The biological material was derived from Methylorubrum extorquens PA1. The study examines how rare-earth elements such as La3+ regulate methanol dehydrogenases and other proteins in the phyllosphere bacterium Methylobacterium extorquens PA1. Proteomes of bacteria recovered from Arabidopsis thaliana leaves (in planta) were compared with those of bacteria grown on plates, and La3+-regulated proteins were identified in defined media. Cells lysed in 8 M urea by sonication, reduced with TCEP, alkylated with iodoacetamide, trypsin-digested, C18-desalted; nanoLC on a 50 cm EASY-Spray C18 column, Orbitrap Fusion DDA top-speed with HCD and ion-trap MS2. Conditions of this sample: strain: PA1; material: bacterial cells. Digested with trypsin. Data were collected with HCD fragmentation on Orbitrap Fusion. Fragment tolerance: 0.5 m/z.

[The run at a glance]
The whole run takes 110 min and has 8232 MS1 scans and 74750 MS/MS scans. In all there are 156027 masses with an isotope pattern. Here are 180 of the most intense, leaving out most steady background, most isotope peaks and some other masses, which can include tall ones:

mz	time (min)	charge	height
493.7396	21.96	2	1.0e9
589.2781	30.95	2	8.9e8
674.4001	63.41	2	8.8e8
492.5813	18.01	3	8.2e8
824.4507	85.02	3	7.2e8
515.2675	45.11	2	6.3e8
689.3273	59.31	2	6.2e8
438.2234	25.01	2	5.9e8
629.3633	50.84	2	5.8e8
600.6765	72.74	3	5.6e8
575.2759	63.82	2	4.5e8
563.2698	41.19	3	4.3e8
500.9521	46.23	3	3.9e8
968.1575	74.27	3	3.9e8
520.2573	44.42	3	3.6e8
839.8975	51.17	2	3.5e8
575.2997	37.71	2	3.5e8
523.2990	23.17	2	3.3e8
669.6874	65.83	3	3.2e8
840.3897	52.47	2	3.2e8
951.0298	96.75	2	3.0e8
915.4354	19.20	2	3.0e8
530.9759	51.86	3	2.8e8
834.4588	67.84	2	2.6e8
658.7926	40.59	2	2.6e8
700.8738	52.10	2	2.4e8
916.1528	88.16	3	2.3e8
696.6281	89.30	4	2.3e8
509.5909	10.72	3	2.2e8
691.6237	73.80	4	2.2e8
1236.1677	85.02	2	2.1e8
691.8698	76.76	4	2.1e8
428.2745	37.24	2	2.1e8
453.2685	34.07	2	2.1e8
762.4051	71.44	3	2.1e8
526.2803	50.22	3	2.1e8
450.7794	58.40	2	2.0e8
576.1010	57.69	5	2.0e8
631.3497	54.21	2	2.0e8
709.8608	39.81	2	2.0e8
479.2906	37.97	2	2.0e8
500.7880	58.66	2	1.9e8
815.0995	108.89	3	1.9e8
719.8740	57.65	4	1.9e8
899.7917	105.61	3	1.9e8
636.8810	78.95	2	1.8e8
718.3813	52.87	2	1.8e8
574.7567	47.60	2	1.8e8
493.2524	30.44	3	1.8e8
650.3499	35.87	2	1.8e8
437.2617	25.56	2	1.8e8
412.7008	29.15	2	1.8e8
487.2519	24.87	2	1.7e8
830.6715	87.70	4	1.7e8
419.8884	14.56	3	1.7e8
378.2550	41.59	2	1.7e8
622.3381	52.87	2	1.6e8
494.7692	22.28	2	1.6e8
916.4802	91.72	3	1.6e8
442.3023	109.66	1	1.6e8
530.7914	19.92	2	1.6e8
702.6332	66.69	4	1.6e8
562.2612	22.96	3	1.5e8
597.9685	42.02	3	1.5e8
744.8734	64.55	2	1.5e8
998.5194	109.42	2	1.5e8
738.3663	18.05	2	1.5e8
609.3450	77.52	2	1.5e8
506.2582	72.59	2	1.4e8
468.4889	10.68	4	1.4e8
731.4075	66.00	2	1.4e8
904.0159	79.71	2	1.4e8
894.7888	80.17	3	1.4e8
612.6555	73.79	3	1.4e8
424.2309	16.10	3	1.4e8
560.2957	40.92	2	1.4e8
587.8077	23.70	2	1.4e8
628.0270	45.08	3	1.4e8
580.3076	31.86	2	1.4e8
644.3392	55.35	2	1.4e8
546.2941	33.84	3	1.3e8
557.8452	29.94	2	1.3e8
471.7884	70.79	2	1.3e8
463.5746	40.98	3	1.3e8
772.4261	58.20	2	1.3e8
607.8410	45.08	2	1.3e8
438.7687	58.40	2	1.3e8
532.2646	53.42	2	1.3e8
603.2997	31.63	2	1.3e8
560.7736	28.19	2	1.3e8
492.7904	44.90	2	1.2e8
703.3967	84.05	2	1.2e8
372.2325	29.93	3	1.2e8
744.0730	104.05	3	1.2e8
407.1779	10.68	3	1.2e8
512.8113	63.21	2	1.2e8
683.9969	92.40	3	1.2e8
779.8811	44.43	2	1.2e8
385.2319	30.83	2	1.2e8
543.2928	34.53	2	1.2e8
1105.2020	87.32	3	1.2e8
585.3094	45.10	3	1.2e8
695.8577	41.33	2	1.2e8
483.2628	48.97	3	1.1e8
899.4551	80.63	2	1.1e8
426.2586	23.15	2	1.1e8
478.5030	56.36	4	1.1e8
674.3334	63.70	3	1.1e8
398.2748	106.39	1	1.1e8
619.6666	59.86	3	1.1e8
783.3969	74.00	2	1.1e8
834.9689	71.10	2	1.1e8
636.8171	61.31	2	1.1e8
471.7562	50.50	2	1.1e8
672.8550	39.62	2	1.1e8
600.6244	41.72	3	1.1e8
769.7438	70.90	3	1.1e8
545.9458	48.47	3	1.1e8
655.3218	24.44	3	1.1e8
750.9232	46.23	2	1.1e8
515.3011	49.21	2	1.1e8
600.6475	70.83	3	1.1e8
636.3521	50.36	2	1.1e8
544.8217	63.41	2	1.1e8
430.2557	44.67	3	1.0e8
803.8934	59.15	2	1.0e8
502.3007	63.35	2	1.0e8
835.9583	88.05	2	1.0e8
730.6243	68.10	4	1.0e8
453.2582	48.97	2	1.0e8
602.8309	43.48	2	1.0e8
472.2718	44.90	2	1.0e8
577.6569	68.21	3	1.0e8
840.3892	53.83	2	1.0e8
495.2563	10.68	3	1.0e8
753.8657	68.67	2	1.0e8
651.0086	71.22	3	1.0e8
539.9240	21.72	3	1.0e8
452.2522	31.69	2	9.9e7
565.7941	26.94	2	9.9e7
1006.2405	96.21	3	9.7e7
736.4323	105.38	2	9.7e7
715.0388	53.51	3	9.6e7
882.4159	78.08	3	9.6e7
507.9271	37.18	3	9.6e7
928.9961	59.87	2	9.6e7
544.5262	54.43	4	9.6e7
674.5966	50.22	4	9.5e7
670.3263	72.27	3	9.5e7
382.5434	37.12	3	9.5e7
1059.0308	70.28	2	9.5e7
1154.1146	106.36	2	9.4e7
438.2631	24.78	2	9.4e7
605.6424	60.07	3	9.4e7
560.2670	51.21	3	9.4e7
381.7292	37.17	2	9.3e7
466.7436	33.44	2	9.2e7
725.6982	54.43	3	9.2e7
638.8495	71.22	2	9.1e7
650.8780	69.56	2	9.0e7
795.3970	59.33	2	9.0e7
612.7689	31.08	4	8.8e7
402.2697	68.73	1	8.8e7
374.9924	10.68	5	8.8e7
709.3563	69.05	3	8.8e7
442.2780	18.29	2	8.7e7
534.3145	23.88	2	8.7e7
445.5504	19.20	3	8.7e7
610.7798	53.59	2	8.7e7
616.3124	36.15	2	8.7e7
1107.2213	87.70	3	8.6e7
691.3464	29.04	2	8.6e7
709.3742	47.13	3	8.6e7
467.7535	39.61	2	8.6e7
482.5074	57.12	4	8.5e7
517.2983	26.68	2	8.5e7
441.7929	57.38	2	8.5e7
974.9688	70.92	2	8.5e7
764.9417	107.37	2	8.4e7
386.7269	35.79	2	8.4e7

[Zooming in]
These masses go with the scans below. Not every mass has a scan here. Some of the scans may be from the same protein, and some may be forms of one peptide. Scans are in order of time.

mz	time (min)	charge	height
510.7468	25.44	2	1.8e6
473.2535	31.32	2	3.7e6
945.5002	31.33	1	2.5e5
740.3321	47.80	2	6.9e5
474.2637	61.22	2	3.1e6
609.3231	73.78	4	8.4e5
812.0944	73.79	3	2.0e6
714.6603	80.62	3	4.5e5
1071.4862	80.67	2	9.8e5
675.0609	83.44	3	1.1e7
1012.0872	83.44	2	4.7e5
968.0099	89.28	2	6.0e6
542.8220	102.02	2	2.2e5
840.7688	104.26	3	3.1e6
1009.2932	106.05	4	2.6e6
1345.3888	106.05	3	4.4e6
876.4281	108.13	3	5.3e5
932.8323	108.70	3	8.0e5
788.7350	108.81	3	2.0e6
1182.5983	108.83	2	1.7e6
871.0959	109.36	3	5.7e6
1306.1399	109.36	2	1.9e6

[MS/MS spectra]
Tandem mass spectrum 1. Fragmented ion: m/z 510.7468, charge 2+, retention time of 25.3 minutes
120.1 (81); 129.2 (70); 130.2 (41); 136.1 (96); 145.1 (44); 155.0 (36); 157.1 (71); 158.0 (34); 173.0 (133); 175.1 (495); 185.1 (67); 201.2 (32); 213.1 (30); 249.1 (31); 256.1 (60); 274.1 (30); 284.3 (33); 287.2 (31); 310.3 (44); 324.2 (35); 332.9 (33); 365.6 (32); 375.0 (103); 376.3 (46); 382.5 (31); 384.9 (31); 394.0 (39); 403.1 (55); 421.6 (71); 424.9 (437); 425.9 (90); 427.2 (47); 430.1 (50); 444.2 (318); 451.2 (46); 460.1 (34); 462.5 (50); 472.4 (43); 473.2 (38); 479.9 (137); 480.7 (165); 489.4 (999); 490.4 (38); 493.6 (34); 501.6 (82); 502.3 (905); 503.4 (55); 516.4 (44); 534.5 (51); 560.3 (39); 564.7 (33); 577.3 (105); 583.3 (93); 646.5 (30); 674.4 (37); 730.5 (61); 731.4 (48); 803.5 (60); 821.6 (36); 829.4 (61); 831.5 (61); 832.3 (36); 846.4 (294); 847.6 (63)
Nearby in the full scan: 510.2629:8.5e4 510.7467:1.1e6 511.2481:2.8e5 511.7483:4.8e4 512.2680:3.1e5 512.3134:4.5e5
Proposed peptides: {"[+43.0058]-ETFRPGDR": 0.85, "none of these": 0.15}
Source protein: Transcription termination/antitermination protein NusA (nusA, A0A2N9AQV6, Methylorubrum extorquens)
Fragment annotation:
imm(F)	120.1
a1	145.1
y1-H2O	157.1
b1	173.0
y1	175.1
b2-H2O	256.1
b2	274.1
y7++	424.9
y4-NH3	427.2
y4	444.2
precursor-H2O++	501.6
b4-NH3	560.3
b4	577.3
y5-NH3	583.3
b5	674.4
b6	731.4
b7-NH3	829.4
y7-NH3	831.5
y7-NH3 iso1	832.3
b7	846.4
b7 iso1	847.6

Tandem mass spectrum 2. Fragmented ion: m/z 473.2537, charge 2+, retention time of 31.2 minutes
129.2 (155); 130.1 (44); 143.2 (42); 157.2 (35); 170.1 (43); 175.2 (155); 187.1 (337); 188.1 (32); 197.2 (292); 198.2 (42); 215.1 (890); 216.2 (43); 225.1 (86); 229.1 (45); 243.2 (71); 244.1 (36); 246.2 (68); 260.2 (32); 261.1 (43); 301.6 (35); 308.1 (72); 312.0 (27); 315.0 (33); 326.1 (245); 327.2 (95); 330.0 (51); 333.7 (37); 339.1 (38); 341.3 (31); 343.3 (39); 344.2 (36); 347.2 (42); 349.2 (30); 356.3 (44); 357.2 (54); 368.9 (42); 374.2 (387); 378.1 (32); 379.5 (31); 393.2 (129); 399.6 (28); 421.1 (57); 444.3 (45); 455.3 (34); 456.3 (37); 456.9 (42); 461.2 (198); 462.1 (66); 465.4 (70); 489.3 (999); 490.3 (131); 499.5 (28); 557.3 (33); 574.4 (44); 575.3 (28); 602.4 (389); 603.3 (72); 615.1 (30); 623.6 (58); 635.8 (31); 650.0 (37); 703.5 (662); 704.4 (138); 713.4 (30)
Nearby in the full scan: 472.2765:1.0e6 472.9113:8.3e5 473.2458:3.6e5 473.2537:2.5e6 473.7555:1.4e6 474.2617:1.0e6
Proposed peptides: {"EITLDQAR": 0.99}
Source protein: Transcription termination/antitermination protein NusA (nusA, A0A2N9AQV6, Methylorubrum extorquens)
Fragment annotation:
y1-H2O	157.2
y1	175.2
a2	215.1
b2-H2O	225.1
y2-NH3	229.1
b2	243.2
y2	246.2
y3-H2O	356.3
y3-NH3	357.2
y3	374.2
y4	489.3
y4 iso1	490.3
y5	602.4
y5 iso1	603.3
y6	703.5
y6 iso1	704.4

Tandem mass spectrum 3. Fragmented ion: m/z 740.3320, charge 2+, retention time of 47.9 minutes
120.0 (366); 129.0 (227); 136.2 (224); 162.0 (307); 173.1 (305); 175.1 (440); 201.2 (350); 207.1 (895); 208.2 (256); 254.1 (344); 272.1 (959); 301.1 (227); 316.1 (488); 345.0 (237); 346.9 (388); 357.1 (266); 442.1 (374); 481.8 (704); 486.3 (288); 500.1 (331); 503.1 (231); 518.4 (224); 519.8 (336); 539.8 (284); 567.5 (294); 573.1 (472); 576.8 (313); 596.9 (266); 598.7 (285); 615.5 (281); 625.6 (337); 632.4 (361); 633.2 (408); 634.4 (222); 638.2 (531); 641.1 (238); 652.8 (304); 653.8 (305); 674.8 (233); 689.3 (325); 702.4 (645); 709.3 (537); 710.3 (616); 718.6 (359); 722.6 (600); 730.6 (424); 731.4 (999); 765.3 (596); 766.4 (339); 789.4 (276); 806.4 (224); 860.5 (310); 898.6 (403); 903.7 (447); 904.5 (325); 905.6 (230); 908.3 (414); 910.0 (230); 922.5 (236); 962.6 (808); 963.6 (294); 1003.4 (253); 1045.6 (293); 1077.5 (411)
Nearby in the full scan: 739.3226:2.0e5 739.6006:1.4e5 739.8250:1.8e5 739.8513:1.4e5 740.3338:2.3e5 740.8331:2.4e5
Proposed peptides: {"DSSIDPVGAC[+57.0215]VGM[+15.9949]R": 0.99}
Source protein: Transcription termination/antitermination protein NusA (nusA, A0A2N9AQV6, Methylorubrum extorquens)
Fragment annotation:
y1	175.1
b3-H2O	272.1
y9++	481.8
b5	518.4
y5	638.2
y6	709.3
precursor-H2O++	731.4
y7	766.4
y9	962.6
y9 iso1	963.6
y10	1077.5

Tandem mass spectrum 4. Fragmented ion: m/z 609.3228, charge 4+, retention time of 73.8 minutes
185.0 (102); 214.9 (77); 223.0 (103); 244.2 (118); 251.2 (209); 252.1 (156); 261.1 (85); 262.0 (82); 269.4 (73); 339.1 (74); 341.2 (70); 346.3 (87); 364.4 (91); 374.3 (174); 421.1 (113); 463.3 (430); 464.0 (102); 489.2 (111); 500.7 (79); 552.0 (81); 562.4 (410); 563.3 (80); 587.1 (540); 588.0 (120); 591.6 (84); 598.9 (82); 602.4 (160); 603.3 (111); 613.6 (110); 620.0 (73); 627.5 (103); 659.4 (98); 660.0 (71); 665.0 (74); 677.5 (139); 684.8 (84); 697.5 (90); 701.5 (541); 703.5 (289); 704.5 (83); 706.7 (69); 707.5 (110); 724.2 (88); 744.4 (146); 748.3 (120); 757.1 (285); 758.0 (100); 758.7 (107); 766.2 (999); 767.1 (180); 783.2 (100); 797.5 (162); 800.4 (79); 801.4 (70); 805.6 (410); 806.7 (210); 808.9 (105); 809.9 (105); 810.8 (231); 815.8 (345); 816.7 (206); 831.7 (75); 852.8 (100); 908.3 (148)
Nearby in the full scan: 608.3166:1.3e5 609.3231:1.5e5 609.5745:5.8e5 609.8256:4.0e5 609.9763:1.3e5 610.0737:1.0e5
Against scan 2, the neutral mass is about 1488.77 Da heavier. The peaks in common include scan 2's y3, y4, y5 and y6.
Proposed peptides: {"HLLVVDQVENDAREITLDQAR": 0.99}
Source protein: Transcription termination/antitermination protein NusA (nusA, A0A2N9AQV6, Methylorubrum extorquens)
Fragment annotation:
b2	251.2
b3-H2O	346.3
b3	364.4
y3	374.3
b4	463.3
y4	489.2
b5	562.4
b5 iso1	563.3
y10++	587.1
y5	602.4
b6	677.5
y12++	701.5
y6	703.5
y6 iso1	704.5
y13++	766.2
b7	805.6
b7 iso1	806.7
y14++	815.8

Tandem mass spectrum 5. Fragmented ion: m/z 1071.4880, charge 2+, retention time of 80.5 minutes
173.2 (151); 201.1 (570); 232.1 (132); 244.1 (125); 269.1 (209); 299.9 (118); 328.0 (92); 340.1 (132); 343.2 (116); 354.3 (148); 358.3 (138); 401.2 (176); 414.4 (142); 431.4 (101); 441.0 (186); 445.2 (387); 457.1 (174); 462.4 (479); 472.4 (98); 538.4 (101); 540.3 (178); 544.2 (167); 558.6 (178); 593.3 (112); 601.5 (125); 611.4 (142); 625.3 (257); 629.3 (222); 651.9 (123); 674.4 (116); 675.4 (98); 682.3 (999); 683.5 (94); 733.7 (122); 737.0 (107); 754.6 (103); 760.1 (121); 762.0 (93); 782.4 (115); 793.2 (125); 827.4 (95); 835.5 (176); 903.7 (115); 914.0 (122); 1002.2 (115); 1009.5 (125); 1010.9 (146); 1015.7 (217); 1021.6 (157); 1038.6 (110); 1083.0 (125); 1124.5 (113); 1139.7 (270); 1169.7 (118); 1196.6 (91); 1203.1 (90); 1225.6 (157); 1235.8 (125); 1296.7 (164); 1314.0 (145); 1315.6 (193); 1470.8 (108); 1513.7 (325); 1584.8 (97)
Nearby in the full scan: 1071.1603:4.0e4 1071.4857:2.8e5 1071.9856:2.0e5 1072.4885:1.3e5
Proposed peptides: {"TVEDLAGC[+57.0215]ATDDLVGYTEGR": 0.99}
Source protein: Transcription termination/antitermination protein NusA (nusA, A0A2N9AQV6, Methylorubrum extorquens)
Fragment annotation:
a2	173.2
b2	201.1
y2	232.1
y3-H2O	343.2
b4	445.2
y4	462.4
b5-H2O	540.3
b6-H2O	611.4
y5	625.3
b6	629.3
y6	682.3
y6 iso1	683.5
y9	1009.5
y10	1124.5
y11	1225.6
y12	1296.7
y14	1513.7
y15	1584.8

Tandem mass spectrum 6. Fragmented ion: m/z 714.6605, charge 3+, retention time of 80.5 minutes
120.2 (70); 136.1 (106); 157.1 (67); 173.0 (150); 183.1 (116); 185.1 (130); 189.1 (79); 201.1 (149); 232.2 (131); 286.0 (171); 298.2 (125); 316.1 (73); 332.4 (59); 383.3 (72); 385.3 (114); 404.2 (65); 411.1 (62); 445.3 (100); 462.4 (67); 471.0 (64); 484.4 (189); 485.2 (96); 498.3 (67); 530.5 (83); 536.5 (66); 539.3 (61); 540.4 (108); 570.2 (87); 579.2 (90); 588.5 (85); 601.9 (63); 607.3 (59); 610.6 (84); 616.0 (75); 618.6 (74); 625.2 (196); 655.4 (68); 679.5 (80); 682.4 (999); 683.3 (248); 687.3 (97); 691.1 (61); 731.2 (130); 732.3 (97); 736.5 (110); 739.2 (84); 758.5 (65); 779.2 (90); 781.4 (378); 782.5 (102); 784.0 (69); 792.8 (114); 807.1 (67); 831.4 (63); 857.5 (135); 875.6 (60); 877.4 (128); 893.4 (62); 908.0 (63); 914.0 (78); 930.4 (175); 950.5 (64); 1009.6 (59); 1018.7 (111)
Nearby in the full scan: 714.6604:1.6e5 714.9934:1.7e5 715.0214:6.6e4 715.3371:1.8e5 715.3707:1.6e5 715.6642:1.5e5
The same neutral mass as scan 5, in a different charge state and at about the same time. The peaks in common include that scan's b2, y2, y4, y5, y6 and y9.
Proposed peptides: {"TVEDLAGC[+57.0215]ATDDLVGYTEGR": 0.98}
Source protein: Transcription termination/antitermination protein NusA (nusA, A0A2N9AQV6, Methylorubrum extorquens)
Fragment annotation:
imm(Y)	136.1
b2-H2O	183.1
b2	201.1
y2	232.2
b4 or y4-NH3	445.3
y4	462.4
y5-H2O	607.3
y5	625.2
y6	682.4
y6 iso1	683.3
b14++	731.2
y7	781.4
y7 iso1	782.5
y15-H2O++	784.0
y15++	792.8
y8-NH3	877.4
y9	1009.6

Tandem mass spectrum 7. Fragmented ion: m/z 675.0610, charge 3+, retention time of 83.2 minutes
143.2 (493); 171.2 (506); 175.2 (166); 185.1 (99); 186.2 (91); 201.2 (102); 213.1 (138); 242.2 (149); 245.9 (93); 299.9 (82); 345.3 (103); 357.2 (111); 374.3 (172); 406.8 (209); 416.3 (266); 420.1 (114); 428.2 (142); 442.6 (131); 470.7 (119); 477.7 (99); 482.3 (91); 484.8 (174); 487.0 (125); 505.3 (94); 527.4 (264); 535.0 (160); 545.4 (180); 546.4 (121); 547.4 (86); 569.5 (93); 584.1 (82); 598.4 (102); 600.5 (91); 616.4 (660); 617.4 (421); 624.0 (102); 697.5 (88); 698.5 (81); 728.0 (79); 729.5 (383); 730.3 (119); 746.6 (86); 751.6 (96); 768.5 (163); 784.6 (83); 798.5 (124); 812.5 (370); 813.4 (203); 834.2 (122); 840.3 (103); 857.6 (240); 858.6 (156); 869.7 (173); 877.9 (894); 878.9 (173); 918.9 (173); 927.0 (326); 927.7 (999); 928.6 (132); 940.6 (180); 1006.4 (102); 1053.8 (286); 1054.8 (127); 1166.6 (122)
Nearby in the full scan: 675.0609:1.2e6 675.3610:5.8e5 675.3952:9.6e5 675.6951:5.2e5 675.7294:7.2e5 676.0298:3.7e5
Proposed peptides: {"AVVSANRLELLQIAEAVAR": 0.99}
Source protein: Transcription termination/antitermination protein NusA (nusA, A0A2N9AQV6, Methylorubrum extorquens)
Fragment annotation:
a2	143.2
b2	171.2
y1	175.2
y3	345.3
b4	357.2
y4	416.3
b10++ or y5-H2O	527.4
y5	545.4
b11++	584.1
y6	616.4
y7	729.5
y14++	798.5
y15++	834.2
b16++	840.3
y8	857.6
y8 iso1	858.6
y16++	877.9
y17++	927.0
b9	940.6
b10	1053.8
b10 iso1	1054.8

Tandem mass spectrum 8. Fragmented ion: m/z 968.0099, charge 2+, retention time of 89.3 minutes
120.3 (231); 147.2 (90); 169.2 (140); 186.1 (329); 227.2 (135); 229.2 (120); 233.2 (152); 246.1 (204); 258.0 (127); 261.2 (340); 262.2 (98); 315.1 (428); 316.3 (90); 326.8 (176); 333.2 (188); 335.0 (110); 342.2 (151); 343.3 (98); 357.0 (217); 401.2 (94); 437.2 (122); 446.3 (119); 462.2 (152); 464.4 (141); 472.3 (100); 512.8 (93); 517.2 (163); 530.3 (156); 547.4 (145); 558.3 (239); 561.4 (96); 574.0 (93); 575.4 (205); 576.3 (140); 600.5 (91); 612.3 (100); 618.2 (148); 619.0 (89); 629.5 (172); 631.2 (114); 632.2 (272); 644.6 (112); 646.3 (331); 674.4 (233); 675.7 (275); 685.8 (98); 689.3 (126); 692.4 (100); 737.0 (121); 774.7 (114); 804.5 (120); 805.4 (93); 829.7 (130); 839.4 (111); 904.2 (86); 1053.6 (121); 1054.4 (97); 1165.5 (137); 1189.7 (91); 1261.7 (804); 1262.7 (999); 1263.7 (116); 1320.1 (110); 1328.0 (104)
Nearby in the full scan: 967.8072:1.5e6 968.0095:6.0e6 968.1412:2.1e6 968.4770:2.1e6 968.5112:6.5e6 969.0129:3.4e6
Proposed peptides: {"LFGQEVPEIYDGIVEVK": 0.99}
Source protein: Transcription termination/antitermination protein NusA (nusA, A0A2N9AQV6, Methylorubrum extorquens)
Fragment annotation:
imm(F)	120.3
y1	147.2
a2	233.2
y2	246.1
b2	261.2
b4	446.3
a5	547.4
b5-NH3	558.3
b5	575.4
y6	644.6
a6	646.3
b6	674.4
y11	1261.7

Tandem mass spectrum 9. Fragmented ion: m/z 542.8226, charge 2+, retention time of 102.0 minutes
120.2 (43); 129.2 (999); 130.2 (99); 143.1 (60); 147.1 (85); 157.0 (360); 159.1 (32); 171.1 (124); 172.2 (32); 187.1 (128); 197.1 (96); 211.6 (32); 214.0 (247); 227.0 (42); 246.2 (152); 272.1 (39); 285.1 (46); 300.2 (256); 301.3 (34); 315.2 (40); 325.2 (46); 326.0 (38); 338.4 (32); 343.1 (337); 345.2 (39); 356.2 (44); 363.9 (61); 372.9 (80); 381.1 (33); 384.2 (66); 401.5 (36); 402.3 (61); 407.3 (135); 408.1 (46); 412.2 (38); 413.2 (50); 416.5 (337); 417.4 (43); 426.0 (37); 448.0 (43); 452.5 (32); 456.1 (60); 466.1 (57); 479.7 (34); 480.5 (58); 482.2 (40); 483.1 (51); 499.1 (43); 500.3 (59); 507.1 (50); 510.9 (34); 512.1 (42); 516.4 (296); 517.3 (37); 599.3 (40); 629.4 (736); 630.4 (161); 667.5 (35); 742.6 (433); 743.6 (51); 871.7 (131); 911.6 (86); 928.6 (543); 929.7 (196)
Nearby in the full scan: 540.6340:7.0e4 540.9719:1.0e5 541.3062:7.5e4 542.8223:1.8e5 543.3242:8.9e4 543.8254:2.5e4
Proposed peptides: {"[+43.0058]-IGEILNGVVK": 0.75, "none of these": 0.25}
Source protein: Transcription termination/antitermination protein NusA (nusA, A0A2N9AQV6, Methylorubrum extorquens), if the peptide is right
Fragment annotation:
a1	129.2
y1	147.1
b1	157.0
b2-NH3	197.1
b2	214.0
y2	246.2
b3-H2O	325.2
b3	343.1
y3	345.2
y4	402.3
y5	516.4
y5 iso1	517.3
y6	629.4
y6 iso1	630.4
y7	742.6
y7 iso1	743.6
y8	871.7
y9-NH3	911.6
y9	928.6
y9 iso1	929.7

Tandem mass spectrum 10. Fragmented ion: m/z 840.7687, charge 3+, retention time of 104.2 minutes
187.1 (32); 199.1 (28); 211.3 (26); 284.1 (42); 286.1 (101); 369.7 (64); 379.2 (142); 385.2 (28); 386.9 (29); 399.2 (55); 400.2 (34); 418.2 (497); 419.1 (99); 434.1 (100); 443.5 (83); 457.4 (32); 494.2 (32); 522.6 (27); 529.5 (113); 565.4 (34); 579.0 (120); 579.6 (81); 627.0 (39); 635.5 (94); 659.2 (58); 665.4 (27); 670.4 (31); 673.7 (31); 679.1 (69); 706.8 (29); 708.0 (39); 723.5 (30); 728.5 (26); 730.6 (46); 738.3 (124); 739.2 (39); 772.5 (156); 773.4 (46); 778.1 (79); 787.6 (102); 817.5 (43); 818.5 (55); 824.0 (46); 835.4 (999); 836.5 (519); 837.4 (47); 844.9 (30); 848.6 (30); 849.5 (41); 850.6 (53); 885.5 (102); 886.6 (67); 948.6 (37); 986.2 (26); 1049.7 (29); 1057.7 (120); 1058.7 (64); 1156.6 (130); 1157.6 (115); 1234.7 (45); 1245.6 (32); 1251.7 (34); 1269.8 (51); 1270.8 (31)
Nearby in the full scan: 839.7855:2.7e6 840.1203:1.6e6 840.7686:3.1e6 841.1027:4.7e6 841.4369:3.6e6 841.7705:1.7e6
Proposed peptides: {"RYNPGALIGDVISDTLPPFDFGR": 0.99}
Source protein: Transcription termination/antitermination protein NusA (nusA, A0A2N9AQV6, Methylorubrum extorquens)
Fragment annotation:
y6++	369.7
y3	379.2
y7++	418.2
b3	434.1
b8++	443.5
y4	494.2
b10++	529.5
b11++	579.0
b12++	635.5
b6	659.2
b13++	679.1
y6	738.3
y6 iso1	739.2
b7	772.5
b7 iso1	773.4
y7	835.4
y7 iso1	836.5
b8	885.5
b8 iso1	886.6
y8	948.6
b10	1057.7
b10 iso1	1058.7
b11	1156.6
b11 iso1	1157.6
b12	1269.8
b12 iso1	1270.8

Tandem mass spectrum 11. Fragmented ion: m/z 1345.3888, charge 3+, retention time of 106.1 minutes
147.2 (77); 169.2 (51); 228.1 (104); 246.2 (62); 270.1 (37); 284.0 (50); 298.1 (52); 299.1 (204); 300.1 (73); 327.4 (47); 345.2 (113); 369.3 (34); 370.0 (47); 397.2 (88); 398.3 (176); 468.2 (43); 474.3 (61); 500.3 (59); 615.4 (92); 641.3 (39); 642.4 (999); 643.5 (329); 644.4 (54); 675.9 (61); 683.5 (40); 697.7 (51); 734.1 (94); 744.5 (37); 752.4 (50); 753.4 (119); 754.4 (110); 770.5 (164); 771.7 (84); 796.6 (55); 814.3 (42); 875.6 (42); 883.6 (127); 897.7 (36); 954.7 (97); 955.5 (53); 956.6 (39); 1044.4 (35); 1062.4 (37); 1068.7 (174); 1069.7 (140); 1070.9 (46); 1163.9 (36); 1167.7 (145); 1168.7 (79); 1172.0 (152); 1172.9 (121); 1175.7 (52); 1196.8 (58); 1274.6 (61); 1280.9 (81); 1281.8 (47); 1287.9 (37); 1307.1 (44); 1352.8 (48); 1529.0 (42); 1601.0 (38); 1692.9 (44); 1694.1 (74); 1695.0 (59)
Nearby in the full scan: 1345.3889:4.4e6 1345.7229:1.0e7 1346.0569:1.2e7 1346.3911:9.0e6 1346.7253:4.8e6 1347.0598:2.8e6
Proposed peptides: {"VQAVVGELQGEKIDIIPWSEDQATFIVNALQPAEVVK": 0.99}
Source protein: Transcription termination/antitermination protein NusA (nusA, A0A2N9AQV6, Methylorubrum extorquens)
Fragment annotation:
y1	147.2
b2	228.1
y2	246.2
b3	299.1
y3	345.2
b4	398.3
y4	474.3
y6	642.4
y6 iso1	643.5
b7	683.5
b14++	734.1
y7-H2O	752.4
y7-NH3	753.4
y7	770.5
y7 iso1	771.7
b8	796.6
y8	883.6
y9	954.7
y9 iso1	955.5
y10	1068.7
y10 iso1	1069.7
y11	1167.7
y11 iso1	1168.7
y21++	1172.0
y12	1280.9
y12 iso1	1281.8
y14	1529.0
b16	1692.9

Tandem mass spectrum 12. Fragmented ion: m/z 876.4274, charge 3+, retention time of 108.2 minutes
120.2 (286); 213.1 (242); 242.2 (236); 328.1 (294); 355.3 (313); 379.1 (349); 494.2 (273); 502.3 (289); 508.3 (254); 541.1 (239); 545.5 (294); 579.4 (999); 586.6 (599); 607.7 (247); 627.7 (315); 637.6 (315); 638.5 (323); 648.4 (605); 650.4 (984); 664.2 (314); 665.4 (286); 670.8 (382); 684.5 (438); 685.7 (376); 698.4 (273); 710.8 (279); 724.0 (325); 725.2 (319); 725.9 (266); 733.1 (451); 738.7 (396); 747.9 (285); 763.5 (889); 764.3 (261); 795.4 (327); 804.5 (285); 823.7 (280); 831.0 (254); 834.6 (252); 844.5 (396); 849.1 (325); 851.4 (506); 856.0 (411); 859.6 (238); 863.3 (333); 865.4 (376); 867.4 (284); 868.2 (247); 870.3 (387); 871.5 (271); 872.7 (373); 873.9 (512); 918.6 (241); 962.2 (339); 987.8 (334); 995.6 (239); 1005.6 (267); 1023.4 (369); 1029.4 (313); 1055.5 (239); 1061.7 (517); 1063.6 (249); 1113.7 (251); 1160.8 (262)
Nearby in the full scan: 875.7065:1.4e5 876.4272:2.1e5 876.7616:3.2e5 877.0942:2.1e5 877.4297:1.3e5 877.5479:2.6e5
Proposed peptides: {"TQAFM[+15.9949]EALDVDETVGQLLAAEGFR": 0.90}
Source protein: Transcription termination/antitermination protein NusA (nusA, A0A2N9AQV6, Methylorubrum extorquens)
Fragment annotation:
imm(F)	120.2
b2-NH3	213.1
y3	379.1
y4	508.3
y5	579.4
y6	650.4
y7	763.5
y7 iso1	764.3
b7	795.4
b16-H2O++	867.4
a9	995.6
b9	1023.4
y10	1061.7
y11	1160.8

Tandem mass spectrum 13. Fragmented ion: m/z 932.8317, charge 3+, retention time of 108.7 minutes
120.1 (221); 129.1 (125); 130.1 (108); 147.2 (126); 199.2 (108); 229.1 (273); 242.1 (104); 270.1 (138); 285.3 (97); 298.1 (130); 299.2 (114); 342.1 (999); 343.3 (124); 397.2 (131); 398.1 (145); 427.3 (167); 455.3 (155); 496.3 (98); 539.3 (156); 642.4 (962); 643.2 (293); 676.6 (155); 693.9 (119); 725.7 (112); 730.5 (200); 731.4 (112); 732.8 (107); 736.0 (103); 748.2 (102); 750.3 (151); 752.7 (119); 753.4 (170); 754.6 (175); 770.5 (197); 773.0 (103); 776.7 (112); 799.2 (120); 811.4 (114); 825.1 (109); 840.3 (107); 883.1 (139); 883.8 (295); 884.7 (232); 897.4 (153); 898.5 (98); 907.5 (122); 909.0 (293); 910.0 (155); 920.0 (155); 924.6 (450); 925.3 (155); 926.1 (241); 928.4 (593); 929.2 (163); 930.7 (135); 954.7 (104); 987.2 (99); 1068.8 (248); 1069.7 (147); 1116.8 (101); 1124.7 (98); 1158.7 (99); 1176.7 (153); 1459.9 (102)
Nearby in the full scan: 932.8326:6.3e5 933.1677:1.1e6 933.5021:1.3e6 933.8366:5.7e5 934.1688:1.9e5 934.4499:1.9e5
Against scan 11, this peptide measures about 1237.67 Da lighter. Shared peaks include that scan's y1, y6 and y7. Moved by the same mass: scan 11's b16 to 455.3 (b4 here).
Proposed peptides: {"IDIIPWSEDQATFIVNALQPAEVVK": 0.90}
Source protein: Transcription termination/antitermination protein NusA (nusA, A0A2N9AQV6, Methylorubrum extorquens)
Fragment annotation:
imm(F)	120.1
y1-H2O	129.1
y1	147.2
b2	229.1
b3	342.1
a4	427.3
b4	455.3
y6	642.4
y6 iso1	643.2
y7-NH3	753.4
y7	770.5

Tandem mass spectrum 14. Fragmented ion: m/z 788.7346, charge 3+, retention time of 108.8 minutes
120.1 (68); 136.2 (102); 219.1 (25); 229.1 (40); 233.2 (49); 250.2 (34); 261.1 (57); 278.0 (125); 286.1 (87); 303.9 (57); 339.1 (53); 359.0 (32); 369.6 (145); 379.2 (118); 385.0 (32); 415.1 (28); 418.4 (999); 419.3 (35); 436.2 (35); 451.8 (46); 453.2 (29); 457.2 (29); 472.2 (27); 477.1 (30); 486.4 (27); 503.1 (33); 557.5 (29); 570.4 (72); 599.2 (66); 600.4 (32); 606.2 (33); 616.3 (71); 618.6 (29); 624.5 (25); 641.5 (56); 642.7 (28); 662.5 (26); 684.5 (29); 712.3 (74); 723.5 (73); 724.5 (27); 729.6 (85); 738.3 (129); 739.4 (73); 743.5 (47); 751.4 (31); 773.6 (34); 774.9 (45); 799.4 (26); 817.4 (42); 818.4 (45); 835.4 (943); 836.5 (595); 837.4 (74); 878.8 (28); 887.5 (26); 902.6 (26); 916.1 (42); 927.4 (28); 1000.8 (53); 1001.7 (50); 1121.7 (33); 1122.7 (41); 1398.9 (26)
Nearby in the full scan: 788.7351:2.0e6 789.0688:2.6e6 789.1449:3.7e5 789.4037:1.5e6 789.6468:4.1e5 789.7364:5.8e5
Relative to scan 10, this peptide measures about 156.10 Da lighter. Recurring here: that scan's y3, y6, y6++, y7 and y7++. Shifted by that mass, divided by the ion's charge: that scan's b3 to 278.0 (b2 here), b7 to 616.3 (b6 here), b8 to 729.6 (b7 here), b12++ to 557.5 (b11++ here).
Proposed peptides: {"YNPGALIGDVISDTLPPFDFGR": 0.90}
Source protein: Transcription termination/antitermination protein NusA (nusA, A0A2N9AQV6, Methylorubrum extorquens)
Fragment annotation:
imm(F)	120.1
imm(Y)	136.2
a2	250.2
b2-NH3	261.1
b2	278.0
y6++	369.6
y3	379.2
y7++	418.4
b11++	557.5
b6	616.3
y5	641.5
y5 iso1	642.7
b7-NH3	712.3
b7	729.6
y6	738.3
y6 iso1	739.4
y7-H2O	817.4
y7	835.4
y7 iso1	836.5

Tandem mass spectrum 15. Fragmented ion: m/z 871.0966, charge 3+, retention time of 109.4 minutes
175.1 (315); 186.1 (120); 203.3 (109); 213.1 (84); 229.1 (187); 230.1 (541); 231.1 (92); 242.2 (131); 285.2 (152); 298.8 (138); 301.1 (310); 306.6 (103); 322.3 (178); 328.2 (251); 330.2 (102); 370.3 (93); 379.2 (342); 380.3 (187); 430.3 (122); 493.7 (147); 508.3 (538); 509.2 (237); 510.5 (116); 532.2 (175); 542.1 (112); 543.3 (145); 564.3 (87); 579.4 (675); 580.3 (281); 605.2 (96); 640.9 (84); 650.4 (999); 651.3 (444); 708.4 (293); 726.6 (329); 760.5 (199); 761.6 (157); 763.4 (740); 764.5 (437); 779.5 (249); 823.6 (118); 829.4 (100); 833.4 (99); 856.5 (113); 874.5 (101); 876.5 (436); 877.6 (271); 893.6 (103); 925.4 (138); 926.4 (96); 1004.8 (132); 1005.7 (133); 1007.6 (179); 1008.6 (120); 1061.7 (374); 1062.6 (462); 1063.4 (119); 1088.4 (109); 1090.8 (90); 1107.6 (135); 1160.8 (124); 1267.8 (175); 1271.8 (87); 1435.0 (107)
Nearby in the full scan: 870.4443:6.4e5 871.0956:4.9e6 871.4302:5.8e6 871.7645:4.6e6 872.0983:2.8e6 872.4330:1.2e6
Against scan 12, this peptide measures about 15.99 Da lighter. Shared peaks include that scan's y3, y4, y6, y7, y10 and y11. Moved by the same mass: that scan's b7 to 779.5, b9 to 1007.6.
Proposed peptides: {"TQAFMEALDVDETVGQLLAAEGFR": 0.99}
Source protein: Transcription termination/antitermination protein NusA (nusA, A0A2N9AQV6, Methylorubrum extorquens)
Fragment annotation:
y1	175.1
b2-NH3	213.1
b2	230.1
b3	301.1
y2	322.3
y3	379.2
b4-H2O	430.3
y4	508.3
y4 iso1	509.2
y5 or b5	579.4
y6	650.4
y6 iso1	651.3
b6	708.4
b13++	726.6
y7	763.4
y7 iso1	764.5
b7	779.5
b8-H2O	874.5
y8	876.5
y8 iso1	877.6
b9	1007.6
b9 iso1	1008.6
y10	1061.7
y11	1160.8

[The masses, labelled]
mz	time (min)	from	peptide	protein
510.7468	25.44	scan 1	[+43.0058]-ETFRPGDR	nusA
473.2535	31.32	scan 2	EITLDQAR	nusA
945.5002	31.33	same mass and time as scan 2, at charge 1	EITLDQAR	nusA
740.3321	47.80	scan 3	DSSIDPVGAC[+57.0215]VGM[+15.9949]R	nusA
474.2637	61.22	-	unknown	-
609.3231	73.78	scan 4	HLLVVDQVENDAREITLDQAR	nusA
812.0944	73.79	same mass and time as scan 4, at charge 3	HLLVVDQVENDAREITLDQAR	nusA
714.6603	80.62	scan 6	TVEDLAGC[+57.0215]ATDDLVGYTEGR	nusA
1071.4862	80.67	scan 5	TVEDLAGC[+57.0215]ATDDLVGYTEGR	nusA
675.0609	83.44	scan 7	AVVSANRLELLQIAEAVAR	nusA
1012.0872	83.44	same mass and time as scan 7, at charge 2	AVVSANRLELLQIAEAVAR	nusA
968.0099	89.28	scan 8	LFGQEVPEIYDGIVEVK	nusA
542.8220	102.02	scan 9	[+43.0058]-IGEILNGVVK (uncertain)	nusA, if the peptide is right
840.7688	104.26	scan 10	RYNPGALIGDVISDTLPPFDFGR	nusA
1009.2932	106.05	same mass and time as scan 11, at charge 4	VQAVVGELQGEKIDIIPWSEDQATFIVNALQPAEVVK	nusA
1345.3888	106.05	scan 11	VQAVVGELQGEKIDIIPWSEDQATFIVNALQPAEVVK	nusA
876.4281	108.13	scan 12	TQAFM[+15.9949]EALDVDETVGQLLAAEGFR	nusA
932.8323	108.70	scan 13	IDIIPWSEDQATFIVNALQPAEVVK	nusA
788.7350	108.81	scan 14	YNPGALIGDVISDTLPPFDFGR	nusA
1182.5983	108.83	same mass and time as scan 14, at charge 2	YNPGALIGDVISDTLPPFDFGR	nusA
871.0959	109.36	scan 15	TQAFMEALDVDETVGQLLAAEGFR	nusA
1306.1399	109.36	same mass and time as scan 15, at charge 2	TQAFMEALDVDETVGQLLAAEGFR	nusA

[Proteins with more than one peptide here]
- Scans 1, 2, 3, 4, 5, 6, 7, 8, 10, 11, 12, 13, 14 and 15: 12 peptides of Transcription termination/antitermination protein NusA (nusA, A0A2N9AQV6, Methylorubrum extorquens). These scans cover residues 2-20, 67-110, 176-183, 213-229, 247-260, 264-300, 361-384 and 460-479 of its 545 residues. Scan 9 may belong here too.